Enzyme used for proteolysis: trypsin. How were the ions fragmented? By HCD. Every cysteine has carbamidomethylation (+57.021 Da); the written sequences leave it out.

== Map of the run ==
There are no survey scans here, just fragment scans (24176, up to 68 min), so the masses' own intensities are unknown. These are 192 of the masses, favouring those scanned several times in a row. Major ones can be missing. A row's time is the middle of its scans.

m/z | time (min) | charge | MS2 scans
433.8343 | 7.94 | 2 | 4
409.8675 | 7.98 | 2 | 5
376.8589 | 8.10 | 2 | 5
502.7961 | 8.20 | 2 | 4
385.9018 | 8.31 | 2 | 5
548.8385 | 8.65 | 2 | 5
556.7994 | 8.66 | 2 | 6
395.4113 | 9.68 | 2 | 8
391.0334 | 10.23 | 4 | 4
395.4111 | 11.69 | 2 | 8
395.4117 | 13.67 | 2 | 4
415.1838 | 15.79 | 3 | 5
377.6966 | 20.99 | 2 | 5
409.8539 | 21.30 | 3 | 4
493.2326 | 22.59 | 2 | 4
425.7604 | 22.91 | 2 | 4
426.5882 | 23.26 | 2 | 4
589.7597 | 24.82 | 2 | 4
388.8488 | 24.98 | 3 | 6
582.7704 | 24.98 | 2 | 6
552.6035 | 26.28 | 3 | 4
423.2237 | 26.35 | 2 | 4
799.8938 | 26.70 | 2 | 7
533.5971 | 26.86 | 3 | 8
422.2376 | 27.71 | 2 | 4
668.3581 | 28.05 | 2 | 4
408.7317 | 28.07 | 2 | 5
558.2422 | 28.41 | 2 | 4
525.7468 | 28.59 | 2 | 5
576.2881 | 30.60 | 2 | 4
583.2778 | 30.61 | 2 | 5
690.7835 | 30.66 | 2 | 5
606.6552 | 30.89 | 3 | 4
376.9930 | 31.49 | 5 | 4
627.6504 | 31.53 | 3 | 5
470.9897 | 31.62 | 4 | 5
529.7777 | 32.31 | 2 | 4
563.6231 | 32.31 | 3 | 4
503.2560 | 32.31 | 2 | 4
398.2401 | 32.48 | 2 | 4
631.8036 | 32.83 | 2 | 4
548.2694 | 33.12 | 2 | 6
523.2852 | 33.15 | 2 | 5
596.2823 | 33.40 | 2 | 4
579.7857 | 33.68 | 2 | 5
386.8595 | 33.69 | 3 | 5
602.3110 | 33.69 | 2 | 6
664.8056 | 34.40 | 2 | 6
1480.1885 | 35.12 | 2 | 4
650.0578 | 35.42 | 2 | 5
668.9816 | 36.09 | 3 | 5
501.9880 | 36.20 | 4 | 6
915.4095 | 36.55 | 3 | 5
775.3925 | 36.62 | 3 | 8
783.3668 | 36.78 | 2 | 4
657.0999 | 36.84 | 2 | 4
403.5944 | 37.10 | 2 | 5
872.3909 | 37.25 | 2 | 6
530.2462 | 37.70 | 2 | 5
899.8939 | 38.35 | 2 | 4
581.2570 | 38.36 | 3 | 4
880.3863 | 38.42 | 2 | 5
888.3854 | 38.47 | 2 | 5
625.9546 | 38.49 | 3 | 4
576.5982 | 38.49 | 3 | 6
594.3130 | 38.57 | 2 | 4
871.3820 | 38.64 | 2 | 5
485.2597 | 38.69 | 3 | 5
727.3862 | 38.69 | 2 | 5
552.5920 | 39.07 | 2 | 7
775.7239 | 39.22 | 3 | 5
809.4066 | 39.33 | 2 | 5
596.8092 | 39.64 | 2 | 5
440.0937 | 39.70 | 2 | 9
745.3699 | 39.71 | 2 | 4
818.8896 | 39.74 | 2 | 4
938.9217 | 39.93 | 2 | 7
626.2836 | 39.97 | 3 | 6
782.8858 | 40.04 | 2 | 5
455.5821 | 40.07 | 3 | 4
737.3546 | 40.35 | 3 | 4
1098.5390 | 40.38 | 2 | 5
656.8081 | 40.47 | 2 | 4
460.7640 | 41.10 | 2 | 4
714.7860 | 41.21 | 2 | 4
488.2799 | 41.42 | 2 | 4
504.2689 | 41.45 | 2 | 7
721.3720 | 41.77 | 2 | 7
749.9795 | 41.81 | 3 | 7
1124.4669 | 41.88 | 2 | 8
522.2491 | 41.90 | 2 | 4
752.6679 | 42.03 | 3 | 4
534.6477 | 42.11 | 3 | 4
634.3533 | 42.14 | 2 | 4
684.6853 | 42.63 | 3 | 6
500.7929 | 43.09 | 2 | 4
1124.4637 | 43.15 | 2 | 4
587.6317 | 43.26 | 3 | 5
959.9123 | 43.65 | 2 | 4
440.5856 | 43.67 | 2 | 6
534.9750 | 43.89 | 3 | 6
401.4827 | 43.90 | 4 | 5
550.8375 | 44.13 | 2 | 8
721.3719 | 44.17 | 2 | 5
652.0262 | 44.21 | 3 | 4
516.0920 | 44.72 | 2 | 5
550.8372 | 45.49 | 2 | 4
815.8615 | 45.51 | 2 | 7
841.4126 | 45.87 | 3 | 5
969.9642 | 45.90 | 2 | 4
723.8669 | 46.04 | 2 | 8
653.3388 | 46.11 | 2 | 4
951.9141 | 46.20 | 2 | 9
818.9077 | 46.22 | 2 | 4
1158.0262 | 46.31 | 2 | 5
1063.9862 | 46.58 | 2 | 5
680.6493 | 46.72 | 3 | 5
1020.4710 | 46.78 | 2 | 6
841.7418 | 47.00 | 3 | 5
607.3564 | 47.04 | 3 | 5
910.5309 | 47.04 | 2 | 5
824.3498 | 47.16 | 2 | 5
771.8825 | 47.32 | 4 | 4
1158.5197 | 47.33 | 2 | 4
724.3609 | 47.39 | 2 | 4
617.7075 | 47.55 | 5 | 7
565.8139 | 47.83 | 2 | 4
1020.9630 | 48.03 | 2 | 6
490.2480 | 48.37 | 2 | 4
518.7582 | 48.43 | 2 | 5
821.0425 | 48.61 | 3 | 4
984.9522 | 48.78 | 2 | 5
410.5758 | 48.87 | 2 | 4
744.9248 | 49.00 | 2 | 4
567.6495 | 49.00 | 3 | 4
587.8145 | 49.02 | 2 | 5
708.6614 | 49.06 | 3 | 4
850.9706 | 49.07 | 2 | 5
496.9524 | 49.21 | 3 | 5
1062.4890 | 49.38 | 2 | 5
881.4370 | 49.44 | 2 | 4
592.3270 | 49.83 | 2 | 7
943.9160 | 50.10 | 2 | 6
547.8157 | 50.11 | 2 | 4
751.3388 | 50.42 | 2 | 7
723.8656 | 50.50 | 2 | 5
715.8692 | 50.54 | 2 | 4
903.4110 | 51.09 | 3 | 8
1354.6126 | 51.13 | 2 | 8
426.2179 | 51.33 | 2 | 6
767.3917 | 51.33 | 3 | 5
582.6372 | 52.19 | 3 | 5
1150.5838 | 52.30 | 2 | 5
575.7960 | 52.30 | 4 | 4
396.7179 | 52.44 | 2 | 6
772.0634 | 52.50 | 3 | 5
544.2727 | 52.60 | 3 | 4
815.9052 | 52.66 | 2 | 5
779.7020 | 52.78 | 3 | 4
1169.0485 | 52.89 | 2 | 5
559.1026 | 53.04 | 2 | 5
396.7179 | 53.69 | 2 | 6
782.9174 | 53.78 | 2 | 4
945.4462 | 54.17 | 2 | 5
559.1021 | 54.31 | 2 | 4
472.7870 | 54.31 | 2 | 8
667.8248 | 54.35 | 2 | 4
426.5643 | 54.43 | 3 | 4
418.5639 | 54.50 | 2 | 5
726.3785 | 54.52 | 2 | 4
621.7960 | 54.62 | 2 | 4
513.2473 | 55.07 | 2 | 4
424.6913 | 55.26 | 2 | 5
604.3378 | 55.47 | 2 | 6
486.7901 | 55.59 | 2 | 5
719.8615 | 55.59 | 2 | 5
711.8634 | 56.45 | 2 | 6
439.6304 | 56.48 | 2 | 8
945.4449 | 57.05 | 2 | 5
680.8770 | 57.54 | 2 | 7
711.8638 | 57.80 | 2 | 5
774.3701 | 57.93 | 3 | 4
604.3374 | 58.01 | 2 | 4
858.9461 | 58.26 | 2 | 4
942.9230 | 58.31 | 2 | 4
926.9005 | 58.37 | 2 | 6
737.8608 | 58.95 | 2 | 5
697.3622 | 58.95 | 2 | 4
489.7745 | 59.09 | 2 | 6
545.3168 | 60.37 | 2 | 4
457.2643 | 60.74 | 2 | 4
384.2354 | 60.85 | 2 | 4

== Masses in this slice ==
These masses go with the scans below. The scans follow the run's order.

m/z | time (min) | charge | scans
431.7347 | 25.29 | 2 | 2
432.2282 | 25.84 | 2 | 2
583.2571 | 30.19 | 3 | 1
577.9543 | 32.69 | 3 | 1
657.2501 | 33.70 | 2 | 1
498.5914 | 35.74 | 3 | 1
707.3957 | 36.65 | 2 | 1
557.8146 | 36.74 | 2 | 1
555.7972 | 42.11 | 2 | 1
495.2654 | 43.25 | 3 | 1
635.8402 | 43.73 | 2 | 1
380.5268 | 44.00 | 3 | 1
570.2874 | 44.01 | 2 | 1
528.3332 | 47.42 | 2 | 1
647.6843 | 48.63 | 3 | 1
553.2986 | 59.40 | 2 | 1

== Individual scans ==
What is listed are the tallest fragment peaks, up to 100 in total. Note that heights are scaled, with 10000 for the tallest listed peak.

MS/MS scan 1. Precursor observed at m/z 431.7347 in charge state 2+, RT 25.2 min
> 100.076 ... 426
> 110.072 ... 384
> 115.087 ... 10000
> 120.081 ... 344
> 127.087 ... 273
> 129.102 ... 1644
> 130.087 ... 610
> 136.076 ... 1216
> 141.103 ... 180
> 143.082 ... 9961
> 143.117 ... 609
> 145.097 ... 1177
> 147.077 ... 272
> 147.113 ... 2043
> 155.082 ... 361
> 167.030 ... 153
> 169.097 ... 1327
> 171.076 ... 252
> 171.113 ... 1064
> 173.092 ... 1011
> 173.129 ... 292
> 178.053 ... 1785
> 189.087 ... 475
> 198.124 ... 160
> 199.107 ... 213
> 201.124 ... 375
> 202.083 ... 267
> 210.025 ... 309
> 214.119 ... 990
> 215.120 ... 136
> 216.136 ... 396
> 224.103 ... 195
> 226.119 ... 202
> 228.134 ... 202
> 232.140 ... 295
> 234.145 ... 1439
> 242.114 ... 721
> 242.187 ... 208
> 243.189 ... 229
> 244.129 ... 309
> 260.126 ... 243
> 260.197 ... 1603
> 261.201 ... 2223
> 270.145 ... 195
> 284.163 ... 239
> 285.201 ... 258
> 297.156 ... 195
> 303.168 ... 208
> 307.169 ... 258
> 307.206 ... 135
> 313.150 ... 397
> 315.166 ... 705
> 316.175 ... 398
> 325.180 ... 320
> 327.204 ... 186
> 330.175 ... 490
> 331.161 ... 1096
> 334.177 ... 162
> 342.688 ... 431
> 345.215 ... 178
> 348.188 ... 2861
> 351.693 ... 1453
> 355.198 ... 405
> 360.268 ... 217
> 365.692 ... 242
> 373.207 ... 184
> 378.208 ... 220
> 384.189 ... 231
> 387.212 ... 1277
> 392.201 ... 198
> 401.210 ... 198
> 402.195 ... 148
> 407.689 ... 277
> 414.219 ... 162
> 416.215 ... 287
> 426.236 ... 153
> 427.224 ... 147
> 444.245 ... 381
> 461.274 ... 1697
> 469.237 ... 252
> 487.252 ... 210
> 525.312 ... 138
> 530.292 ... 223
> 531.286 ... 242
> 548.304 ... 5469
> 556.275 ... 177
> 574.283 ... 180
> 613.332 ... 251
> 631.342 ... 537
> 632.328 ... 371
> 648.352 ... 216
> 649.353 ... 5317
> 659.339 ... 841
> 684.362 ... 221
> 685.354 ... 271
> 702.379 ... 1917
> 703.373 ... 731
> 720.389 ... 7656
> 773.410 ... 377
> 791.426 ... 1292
ID: AAATSLNSK
Assignment confidence: 99%
Fragment ions: 115.087 a2, 129.102 y1-H2O, 130.087 y1-NH3, 143.082 b2, 145.097 AT-CO internal, 147.113 y1, 155.082 AT-H2O internal, 171.076 TS-H2O internal, 173.092 AT internal, 173.129 SL-CO internal, 189.087 TS internal, 201.124 SL internal, 202.083 NS internal, 214.119 b3, 216.136 y2-H2O, 226.119 AAT-H2O internal, 228.134 LN internal, 234.145 y2, 242.114 ATS-H2O internal, 244.129 AAT internal, 260.126 ATS internal, 297.156 b4-H2O, 315.166 b4, 316.175 y6-H2O²⁺, 325.180 y6²⁺, 330.175 y3-H2O, 331.161 y3-NH3, 348.188 y3, 351.693 y7-H2O²⁺, 373.207 ATSL internal, 384.189 b5-H2O, 387.212 y8-H2O²⁺, 402.195 b5, 416.215 TSLN internal, 444.245 y4-NH3, 461.274 y4, 530.292 y5-H2O, 548.304 y5, 631.342 y6-H2O, 632.328 y6-NH3, 649.353 y6, 702.379 y7-H2O, 720.389 y7, 773.410 y8-H2O, 791.426 y8

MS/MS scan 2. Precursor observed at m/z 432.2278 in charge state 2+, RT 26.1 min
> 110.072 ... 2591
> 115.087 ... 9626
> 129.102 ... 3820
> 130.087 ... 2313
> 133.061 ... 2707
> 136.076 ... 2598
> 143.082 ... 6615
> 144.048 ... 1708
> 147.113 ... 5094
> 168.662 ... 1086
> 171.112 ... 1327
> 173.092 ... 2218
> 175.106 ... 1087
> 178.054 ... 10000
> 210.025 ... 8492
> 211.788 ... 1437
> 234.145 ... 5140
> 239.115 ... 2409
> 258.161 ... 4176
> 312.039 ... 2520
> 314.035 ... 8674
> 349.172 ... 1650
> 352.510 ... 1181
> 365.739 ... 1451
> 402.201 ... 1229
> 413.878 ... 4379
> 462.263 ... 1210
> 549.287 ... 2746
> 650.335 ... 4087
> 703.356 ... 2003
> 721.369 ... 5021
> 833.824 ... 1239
Against scan 1, this peptide measures about 0.99 Da heavier. Shared peaks include scan 1's b2, b5, y1 and y2. Moved by the same mass: that scan's y3 to 349.172, y5 to 549.287, y6 to 650.335, y7 to 721.369.
ID: AAATSLN[Deamidated]SK
Assignment confidence: 99%
Fragment ions: 115.087 a2, 129.102 y1-H2O, 130.087 y1-NH3, 143.082 b2, 147.113 y1, 173.092 AT internal, 234.145 y2, 349.172 y3, 402.201 b5, 549.287 y5, 650.335 y6, 703.356 y7-H2O, 721.369 y7

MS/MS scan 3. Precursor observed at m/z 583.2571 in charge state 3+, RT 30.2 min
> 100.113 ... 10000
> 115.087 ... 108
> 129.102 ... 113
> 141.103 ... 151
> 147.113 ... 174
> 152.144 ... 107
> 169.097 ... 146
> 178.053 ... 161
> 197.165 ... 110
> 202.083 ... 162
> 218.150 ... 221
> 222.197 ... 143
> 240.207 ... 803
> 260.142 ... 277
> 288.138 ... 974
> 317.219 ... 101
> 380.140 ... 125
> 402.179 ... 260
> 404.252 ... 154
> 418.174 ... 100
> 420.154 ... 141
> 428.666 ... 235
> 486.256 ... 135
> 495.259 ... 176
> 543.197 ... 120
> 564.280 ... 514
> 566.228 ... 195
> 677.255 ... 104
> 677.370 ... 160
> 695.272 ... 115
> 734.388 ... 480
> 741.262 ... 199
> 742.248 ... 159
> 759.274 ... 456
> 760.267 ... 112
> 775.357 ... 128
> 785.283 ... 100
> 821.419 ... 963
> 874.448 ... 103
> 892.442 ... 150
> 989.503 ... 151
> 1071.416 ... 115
ID: SNM[Oxidation]GHSEPASGLCSVAK
Assignment confidence: 90%
Fragment ions: 129.102 y1-H2O, 147.113 y1, 202.083 b2, 218.150 y2, 317.219 y3, 380.140 b7²⁺, 404.252 y4, 418.174 SGLC internal, 420.154 b8-NH3²⁺, 428.666 b8²⁺, 486.256 y10-H2O²⁺, 495.259 y10²⁺, 543.197 b5, 564.280 y5, 566.228 b6-CH4SO, 677.370 y6, 695.272 b7-CH4SO, 734.388 y7, 741.262 b7-H2O, 742.248 b7-NH3, 759.274 b7, 821.419 y8, 874.448 y9-H2O, 989.503 y10, 1071.416 b11

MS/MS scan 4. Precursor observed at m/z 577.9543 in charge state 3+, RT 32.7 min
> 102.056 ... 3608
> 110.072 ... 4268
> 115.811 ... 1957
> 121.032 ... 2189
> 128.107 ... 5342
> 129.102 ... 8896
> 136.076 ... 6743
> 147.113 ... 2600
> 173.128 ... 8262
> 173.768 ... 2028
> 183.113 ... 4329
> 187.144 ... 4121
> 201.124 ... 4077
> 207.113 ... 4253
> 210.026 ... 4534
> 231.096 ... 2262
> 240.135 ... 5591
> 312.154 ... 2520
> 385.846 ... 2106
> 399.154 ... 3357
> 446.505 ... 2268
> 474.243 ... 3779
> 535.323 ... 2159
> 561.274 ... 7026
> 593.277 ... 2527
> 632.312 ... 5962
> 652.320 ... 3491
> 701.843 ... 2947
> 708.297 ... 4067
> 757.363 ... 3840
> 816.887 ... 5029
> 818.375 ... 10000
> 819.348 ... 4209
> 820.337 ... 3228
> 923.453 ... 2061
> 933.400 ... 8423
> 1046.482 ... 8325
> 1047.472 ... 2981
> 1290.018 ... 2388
ID: VTEVEKLDGEASANNR
Assignment confidence: 99%
Fragment ions: 102.056 imm. E, 173.128 a2, 183.113 b2-H2O, 201.124 b2, 231.096 TE internal, 312.154 b3-H2O, 474.243 y4, 561.274 y5, 632.312 y6, 652.320 y12²⁺, 701.843 y13²⁺, 757.363 y14-H2O²⁺, 816.887 y15²⁺, 818.375 y8, 933.400 y9, 1046.482 y10

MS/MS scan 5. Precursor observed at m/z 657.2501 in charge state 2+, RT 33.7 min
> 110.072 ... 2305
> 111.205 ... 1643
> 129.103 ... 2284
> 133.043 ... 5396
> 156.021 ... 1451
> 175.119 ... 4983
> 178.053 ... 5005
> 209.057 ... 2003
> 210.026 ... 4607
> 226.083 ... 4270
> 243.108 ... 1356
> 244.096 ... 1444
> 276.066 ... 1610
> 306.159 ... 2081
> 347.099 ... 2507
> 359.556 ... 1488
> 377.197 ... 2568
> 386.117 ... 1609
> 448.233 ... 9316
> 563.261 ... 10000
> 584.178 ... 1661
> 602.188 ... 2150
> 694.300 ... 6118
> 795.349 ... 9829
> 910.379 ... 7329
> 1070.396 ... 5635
ID: ENCDTMDAAMR
Assignment confidence: 99%
Fragment ions: 133.043 imm. C(cam), 175.119 y1, 226.083 b2-H2O, 244.096 b2, 276.066 CD internal, 306.159 y2, 377.197 y3, 386.117 b3-H2O, 448.233 y4, 563.261 y5, 602.188 b5-H2O, 694.300 y6, 795.349 y7, 910.379 y8, 1070.396 y9

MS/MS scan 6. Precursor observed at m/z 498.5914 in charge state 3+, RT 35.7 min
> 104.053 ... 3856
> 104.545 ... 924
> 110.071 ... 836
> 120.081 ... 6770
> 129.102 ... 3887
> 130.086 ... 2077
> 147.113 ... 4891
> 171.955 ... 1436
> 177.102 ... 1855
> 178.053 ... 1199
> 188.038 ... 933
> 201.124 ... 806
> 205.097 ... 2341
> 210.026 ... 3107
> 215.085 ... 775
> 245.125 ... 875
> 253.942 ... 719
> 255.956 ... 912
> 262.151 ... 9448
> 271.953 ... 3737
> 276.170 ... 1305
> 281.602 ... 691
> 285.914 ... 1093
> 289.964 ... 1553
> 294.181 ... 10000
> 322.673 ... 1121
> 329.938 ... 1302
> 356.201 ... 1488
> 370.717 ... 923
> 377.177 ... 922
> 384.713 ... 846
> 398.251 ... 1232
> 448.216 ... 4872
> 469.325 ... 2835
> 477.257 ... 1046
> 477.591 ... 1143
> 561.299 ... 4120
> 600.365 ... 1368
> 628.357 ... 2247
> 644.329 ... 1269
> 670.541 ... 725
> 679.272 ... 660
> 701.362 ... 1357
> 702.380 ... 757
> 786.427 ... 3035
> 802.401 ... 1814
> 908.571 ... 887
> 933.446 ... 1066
ID: RIGAVMTGM[Oxidation]IADSR
Assignment confidence: 99%
Fragment ions: 104.053 imm. M, 245.125 y2-NH3, 262.151 y2, 356.201 b7-H2O²⁺, 377.177 y3, 384.713 b8-H2O²⁺, 398.251 b4, 448.216 y4, 477.257 precursor-CH4SO³⁺, 477.591 precursor-CH4SO³⁺ M+1, 561.299 y5, 600.365 a6, 628.357 b6, 701.362 y7-CH4SO, 786.427 b8, 802.401 y8-CH4SO, 933.446 y9-CH4SO

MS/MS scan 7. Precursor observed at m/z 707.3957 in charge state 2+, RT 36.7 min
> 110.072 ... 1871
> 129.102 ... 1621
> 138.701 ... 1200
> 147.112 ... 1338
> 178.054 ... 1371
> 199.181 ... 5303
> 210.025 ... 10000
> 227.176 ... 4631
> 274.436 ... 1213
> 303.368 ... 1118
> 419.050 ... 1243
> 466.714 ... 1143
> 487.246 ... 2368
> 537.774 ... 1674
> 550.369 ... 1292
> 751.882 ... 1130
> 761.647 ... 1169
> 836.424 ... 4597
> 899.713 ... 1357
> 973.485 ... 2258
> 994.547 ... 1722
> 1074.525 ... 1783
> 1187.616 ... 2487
ID: LILTHFQQQASK
Assignment confidence: 90%
Fragment ions: 110.072 imm. H, 129.102 y1-H2O, 147.112 y1, 199.181 a2, 227.176 b2, 487.246 y8²⁺, 537.774 y9²⁺, 836.424 y7, 973.485 y8, 1074.525 y9, 1187.616 y10

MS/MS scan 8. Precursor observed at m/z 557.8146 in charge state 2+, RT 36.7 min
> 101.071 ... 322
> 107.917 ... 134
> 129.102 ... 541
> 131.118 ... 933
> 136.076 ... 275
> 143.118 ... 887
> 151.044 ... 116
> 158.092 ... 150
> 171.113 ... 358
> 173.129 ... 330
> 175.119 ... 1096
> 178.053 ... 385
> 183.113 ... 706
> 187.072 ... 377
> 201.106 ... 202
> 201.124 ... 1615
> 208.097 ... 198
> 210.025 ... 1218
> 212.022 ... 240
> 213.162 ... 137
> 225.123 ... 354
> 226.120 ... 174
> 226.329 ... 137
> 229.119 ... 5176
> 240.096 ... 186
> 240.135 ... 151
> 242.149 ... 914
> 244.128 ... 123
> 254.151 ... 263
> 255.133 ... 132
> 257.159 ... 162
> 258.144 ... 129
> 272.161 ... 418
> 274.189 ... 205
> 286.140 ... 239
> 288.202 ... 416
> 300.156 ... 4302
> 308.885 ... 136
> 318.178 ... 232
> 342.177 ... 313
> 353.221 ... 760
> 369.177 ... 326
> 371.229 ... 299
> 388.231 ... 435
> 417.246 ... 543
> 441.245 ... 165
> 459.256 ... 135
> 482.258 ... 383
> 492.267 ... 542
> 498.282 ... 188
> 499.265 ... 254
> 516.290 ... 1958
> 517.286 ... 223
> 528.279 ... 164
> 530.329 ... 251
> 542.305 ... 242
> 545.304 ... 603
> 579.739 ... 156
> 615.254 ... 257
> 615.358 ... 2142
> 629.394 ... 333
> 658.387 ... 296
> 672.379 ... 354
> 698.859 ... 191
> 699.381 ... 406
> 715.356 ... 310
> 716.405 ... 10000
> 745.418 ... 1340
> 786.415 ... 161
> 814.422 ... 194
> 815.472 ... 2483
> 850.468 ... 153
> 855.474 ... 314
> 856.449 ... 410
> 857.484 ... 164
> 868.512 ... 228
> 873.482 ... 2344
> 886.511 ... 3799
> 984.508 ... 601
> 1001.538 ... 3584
ID: IDAVTVQNVR
Assignment confidence: 99%
Fragment ions: 101.071 imm. Q, 143.118 AV-CO internal, 158.092 y1-NH3, 171.113 AV internal, 175.119 y1, 187.072 DA internal, 201.124 a2, 229.119 b2, 257.159 y2-NH3, 272.161 a3, 274.189 y2, 286.140 DAV internal, 300.156 b3, 342.177 VQN internal, 371.229 AVTV internal, 388.231 y3, 441.245 VQNV internal, 482.258 b5-H2O, 492.267 y9-H2O²⁺, 498.282 y4-H2O, 499.265 y4-NH3, 516.290 y4, 615.358 y5, 699.381 y6-NH3, 716.405 y6, 815.472 y7, 886.511 y8, 984.508 y9-NH3, 1001.538 y9

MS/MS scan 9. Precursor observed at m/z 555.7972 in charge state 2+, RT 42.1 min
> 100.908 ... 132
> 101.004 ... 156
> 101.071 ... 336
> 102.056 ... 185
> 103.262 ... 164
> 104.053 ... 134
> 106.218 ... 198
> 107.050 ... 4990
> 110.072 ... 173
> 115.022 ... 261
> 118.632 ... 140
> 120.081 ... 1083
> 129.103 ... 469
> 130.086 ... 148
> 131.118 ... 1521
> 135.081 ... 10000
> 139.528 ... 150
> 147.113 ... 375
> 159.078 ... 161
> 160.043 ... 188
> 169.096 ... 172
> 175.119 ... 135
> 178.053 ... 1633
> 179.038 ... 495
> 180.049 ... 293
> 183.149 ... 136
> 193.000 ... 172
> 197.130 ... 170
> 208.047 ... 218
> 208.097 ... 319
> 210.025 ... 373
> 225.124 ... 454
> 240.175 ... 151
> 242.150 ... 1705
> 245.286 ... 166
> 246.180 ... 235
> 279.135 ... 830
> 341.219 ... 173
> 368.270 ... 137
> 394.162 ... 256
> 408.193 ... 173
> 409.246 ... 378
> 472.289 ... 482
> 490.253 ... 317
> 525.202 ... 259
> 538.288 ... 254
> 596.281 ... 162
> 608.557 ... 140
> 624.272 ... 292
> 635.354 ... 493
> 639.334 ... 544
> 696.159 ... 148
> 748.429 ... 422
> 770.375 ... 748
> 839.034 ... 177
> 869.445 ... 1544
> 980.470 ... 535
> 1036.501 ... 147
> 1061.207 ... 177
ID: LQVMTEYVK
Assignment confidence: 99%
Fragment ions: 101.071 imm. Q, 102.056 imm. E, 104.053 imm. M, 129.103 y1-H2O, 130.086 y1-NH3, 147.113 y1, 225.124 b2-NH3, 242.150 b2, 246.180 y2, 341.219 b3, 394.162 TEY internal, 409.246 y3, 490.253 y8-H2O²⁺, 525.202 MTEY internal, 538.288 y4, 639.334 y5, 770.375 y6, 869.445 y7, 980.470 y8-NH3

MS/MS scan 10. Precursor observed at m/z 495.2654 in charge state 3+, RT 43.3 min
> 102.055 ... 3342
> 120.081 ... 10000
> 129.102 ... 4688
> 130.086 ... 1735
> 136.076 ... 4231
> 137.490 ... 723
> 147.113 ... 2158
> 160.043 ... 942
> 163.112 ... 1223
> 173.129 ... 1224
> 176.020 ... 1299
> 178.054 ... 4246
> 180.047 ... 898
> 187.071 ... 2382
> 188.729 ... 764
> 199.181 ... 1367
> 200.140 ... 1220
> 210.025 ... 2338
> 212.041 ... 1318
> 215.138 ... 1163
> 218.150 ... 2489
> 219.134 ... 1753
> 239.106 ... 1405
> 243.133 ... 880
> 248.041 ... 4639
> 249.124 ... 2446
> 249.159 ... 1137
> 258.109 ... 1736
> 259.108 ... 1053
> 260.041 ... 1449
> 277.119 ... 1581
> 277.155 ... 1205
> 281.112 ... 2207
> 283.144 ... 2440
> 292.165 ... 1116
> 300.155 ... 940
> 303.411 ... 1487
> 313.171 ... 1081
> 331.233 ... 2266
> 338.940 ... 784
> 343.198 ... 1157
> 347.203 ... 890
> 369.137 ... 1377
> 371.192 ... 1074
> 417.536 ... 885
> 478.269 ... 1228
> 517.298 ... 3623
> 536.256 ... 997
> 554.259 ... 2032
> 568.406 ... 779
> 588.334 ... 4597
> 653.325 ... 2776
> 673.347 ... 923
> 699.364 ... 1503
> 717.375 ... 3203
ID: FYKDVLEAGELAK at M+1
Assignment confidence: 99%
Fragment ions: 102.055 imm. E, 120.081 imm. F, 129.102 y1-H2O, 130.086 y1-NH3, 136.076 imm. Y, 147.113 y1, 187.071 GE internal, 200.140 y2-H2O, 215.138 LE-CO internal, 218.150 y2, 243.133 LE internal, 258.109 EAG internal, 283.144 a2, 292.165 YK internal, 300.155 GEL internal, 331.233 y3, 343.198 KDV internal, 371.192 LEAG internal, 517.298 y5, 554.259 b4, 588.334 y6, 653.325 b5, 699.364 y7-H2O, 717.375 y7

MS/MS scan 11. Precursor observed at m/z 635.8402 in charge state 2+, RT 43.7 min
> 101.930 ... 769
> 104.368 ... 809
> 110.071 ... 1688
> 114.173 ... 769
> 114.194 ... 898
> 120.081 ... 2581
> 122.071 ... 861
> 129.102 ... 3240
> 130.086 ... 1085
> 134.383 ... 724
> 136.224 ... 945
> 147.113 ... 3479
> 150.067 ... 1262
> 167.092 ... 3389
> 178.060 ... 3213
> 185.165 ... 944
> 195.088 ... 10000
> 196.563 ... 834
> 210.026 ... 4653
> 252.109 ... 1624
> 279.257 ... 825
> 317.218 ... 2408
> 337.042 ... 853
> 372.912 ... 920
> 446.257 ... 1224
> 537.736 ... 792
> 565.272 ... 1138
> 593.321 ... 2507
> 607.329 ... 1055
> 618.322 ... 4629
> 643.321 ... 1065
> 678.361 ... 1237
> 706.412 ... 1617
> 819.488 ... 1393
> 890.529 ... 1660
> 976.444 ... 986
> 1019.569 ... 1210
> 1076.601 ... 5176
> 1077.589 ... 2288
ID: GHGEALLFEGIK
Assignment confidence: 99%
Fragment ions: 110.071 imm. H, 120.081 imm. F, 129.102 y1-H2O, 130.086 y1-NH3, 147.113 y1, 167.092 a2, 195.088 b2, 252.109 b3, 317.218 y3, 446.257 y4, 565.272 b6, 593.321 y5, 607.329 y11²⁺, 678.361 b7, 706.412 y6, 819.488 y7, 890.529 y8, 1019.569 y9, 1076.601 y10

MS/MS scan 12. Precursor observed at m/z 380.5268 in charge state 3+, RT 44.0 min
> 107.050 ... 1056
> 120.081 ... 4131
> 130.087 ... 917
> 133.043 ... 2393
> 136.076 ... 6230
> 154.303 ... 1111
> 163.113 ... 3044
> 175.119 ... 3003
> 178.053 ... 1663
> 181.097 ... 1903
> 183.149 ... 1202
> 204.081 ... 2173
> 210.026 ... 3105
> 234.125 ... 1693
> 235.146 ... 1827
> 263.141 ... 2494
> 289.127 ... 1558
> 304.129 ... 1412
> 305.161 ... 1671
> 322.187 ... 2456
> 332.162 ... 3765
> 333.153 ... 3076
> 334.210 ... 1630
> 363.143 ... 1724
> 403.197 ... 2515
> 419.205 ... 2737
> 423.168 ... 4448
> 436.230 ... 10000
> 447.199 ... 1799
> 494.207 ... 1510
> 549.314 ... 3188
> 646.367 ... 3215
ID: VYCAPLNFR
Assignment confidence: 99%
Fragment ions: 120.081 imm. F, 133.043 imm. C(cam), 136.076 imm. Y, 175.119 y1, 235.146 a2, 263.141 b2, 305.161 y2-NH3, 322.187 y2, 419.205 y3-NH3, 423.168 b3, 436.230 y3, 494.207 b4, 549.314 y4, 646.367 y5

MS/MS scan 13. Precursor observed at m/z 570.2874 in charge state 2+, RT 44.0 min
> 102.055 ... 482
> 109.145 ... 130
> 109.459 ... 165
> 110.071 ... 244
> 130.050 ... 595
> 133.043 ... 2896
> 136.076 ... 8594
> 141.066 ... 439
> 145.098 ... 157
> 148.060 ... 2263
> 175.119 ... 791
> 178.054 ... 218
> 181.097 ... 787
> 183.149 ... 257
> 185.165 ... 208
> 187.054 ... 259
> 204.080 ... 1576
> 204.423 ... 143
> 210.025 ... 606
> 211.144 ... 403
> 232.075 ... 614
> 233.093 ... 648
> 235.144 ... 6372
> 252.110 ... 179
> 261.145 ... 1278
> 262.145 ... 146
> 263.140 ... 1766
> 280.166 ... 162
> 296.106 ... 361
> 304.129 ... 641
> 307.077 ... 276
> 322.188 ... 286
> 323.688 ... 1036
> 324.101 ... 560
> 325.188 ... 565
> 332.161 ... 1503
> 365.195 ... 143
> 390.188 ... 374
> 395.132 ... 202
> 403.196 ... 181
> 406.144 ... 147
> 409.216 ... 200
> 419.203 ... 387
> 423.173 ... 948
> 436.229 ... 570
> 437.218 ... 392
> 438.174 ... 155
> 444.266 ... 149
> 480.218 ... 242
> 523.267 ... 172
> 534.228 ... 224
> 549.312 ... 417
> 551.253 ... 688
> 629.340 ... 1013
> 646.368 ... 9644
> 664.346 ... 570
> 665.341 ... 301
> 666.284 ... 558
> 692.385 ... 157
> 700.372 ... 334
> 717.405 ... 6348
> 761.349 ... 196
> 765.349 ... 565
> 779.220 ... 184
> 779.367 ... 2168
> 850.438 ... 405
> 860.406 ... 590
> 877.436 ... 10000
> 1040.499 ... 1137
The same neutral mass as scan 12, at another charge and at about the same time. The peaks in common include scan 12's b2, b3, y1, y2, y3, y4 and y5.
ID: VYCAPLNFR
Assignment confidence: 99%
Fragment ions: 133.043 imm. C(cam), 136.076 imm. Y, 175.119 y1, 183.149 PL-CO internal, 204.080 CA-CO internal, 211.144 PL internal, 232.075 CA internal, 235.144 a2, 263.140 b2, 296.106 YC-CO internal, 322.188 y2, 323.688 y5²⁺, 324.101 YC internal, 325.188 PLN internal, 419.203 y3-NH3, 423.173 b3, 436.229 y3, 549.312 y4, 629.340 y5-NH3, 646.368 y5, 700.372 y6-NH3, 717.405 y6, 860.406 y7-NH3, 877.436 y7, 1040.499 y8

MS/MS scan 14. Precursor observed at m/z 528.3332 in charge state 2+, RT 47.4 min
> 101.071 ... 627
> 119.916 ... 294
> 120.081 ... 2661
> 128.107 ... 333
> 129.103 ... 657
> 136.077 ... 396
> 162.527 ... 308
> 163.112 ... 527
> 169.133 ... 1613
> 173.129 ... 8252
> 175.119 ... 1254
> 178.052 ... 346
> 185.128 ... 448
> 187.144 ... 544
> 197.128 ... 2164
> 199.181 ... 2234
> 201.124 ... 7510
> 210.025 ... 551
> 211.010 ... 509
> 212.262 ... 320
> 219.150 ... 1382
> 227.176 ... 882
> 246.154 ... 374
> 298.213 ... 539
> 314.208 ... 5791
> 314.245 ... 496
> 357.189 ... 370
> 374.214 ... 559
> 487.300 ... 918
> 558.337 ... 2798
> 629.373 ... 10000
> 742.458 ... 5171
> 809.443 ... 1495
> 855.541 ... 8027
ID: TVLIAALQAR
Assignment confidence: 99%
Fragment ions: 101.071 imm. Q, 173.129 a2, 175.119 y1, 185.128 IA internal, 199.181 LI-CO internal, 201.124 b2, 227.176 LI internal, 246.154 y2, 298.213 LIA internal, 314.208 b3, 357.189 y3-NH3, 374.214 y3, 487.300 y4, 558.337 y5, 629.373 y6, 742.458 y7, 855.541 y8

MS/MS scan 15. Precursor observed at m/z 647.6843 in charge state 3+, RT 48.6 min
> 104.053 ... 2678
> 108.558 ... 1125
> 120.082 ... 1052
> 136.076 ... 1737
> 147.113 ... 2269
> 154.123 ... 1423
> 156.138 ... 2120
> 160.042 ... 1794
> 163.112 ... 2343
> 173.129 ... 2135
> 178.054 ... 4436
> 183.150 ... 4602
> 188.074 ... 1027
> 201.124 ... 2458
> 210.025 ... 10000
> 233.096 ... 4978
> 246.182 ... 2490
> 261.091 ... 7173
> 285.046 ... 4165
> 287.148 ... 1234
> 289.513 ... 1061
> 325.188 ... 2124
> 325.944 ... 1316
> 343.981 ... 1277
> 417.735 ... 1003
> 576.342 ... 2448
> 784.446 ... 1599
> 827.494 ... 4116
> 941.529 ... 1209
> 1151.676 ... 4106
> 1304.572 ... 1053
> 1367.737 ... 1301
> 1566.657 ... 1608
ID: MEISLSEPLNPIKQDVK
Assignment confidence: 99%
Fragment ions: 104.053 imm. M, 147.113 y1, 173.129 IS-CO internal, 201.124 IS internal, 233.096 a2, 246.182 y2, 261.091 b2, 325.188 PLN internal, 576.342 y10²⁺, 784.446 y14²⁺, 827.494 y7, 941.529 y8, 1151.676 y10, 1367.737 y12

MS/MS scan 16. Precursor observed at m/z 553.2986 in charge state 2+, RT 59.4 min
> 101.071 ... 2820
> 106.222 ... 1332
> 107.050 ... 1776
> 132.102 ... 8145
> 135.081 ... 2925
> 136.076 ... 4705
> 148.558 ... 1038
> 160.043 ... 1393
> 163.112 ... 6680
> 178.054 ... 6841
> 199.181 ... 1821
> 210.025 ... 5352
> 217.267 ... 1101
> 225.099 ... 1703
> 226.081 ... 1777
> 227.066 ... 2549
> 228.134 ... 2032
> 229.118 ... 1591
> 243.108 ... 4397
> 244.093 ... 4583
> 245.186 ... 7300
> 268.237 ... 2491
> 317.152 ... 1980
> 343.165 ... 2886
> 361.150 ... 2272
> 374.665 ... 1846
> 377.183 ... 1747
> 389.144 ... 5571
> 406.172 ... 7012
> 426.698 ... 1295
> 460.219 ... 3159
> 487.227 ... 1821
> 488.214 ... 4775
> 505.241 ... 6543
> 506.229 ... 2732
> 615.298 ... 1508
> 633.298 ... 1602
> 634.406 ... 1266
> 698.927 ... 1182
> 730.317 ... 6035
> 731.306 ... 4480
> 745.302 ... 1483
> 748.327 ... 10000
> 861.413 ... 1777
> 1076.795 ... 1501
ID: QNYVQDLLI
Assignment confidence: 99%
Fragment ions: 101.071 a1, 132.102 y1, 136.076 imm. Y, 225.099 b2-H2O, 226.081 b2-NH3, 228.134 VQ internal, 229.118 DL internal, 243.108 b2, 244.093 QD internal, 245.186 y2, 343.165 VQD internal, 377.183 NYV internal, 389.144 b3-NH3, 406.172 b3, 487.227 b4-H2O, 488.214 b4-NH3, 505.241 b4, 506.229 YVQD internal, 633.298 b5, 730.317 b6-H2O, 731.306 b6-NH3, 748.327 b6, 861.413 b7

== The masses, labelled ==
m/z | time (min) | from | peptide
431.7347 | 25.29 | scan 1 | AAATSLNSK
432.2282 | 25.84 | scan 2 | AAATSLN[Deamidated]SK
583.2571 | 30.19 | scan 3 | SNM[Oxidation]GHSEPASGLCSVAK
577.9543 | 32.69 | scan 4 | VTEVEKLDGEASANNR
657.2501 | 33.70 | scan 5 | ENCDTMDAAMR
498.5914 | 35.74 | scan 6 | RIGAVMTGM[Oxidation]IADSR
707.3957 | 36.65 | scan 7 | LILTHFQQQASK
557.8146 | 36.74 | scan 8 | IDAVTVQNVR
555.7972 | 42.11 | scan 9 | LQVMTEYVK
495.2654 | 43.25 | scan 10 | FYKDVLEAGELAK at M+1
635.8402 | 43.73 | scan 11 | GHGEALLFEGIK
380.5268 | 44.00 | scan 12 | VYCAPLNFR
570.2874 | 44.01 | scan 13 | VYCAPLNFR
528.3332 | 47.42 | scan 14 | TVLIAALQAR
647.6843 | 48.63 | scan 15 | MEISLSEPLNPIKQDVK
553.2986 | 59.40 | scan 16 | QNYVQDLLI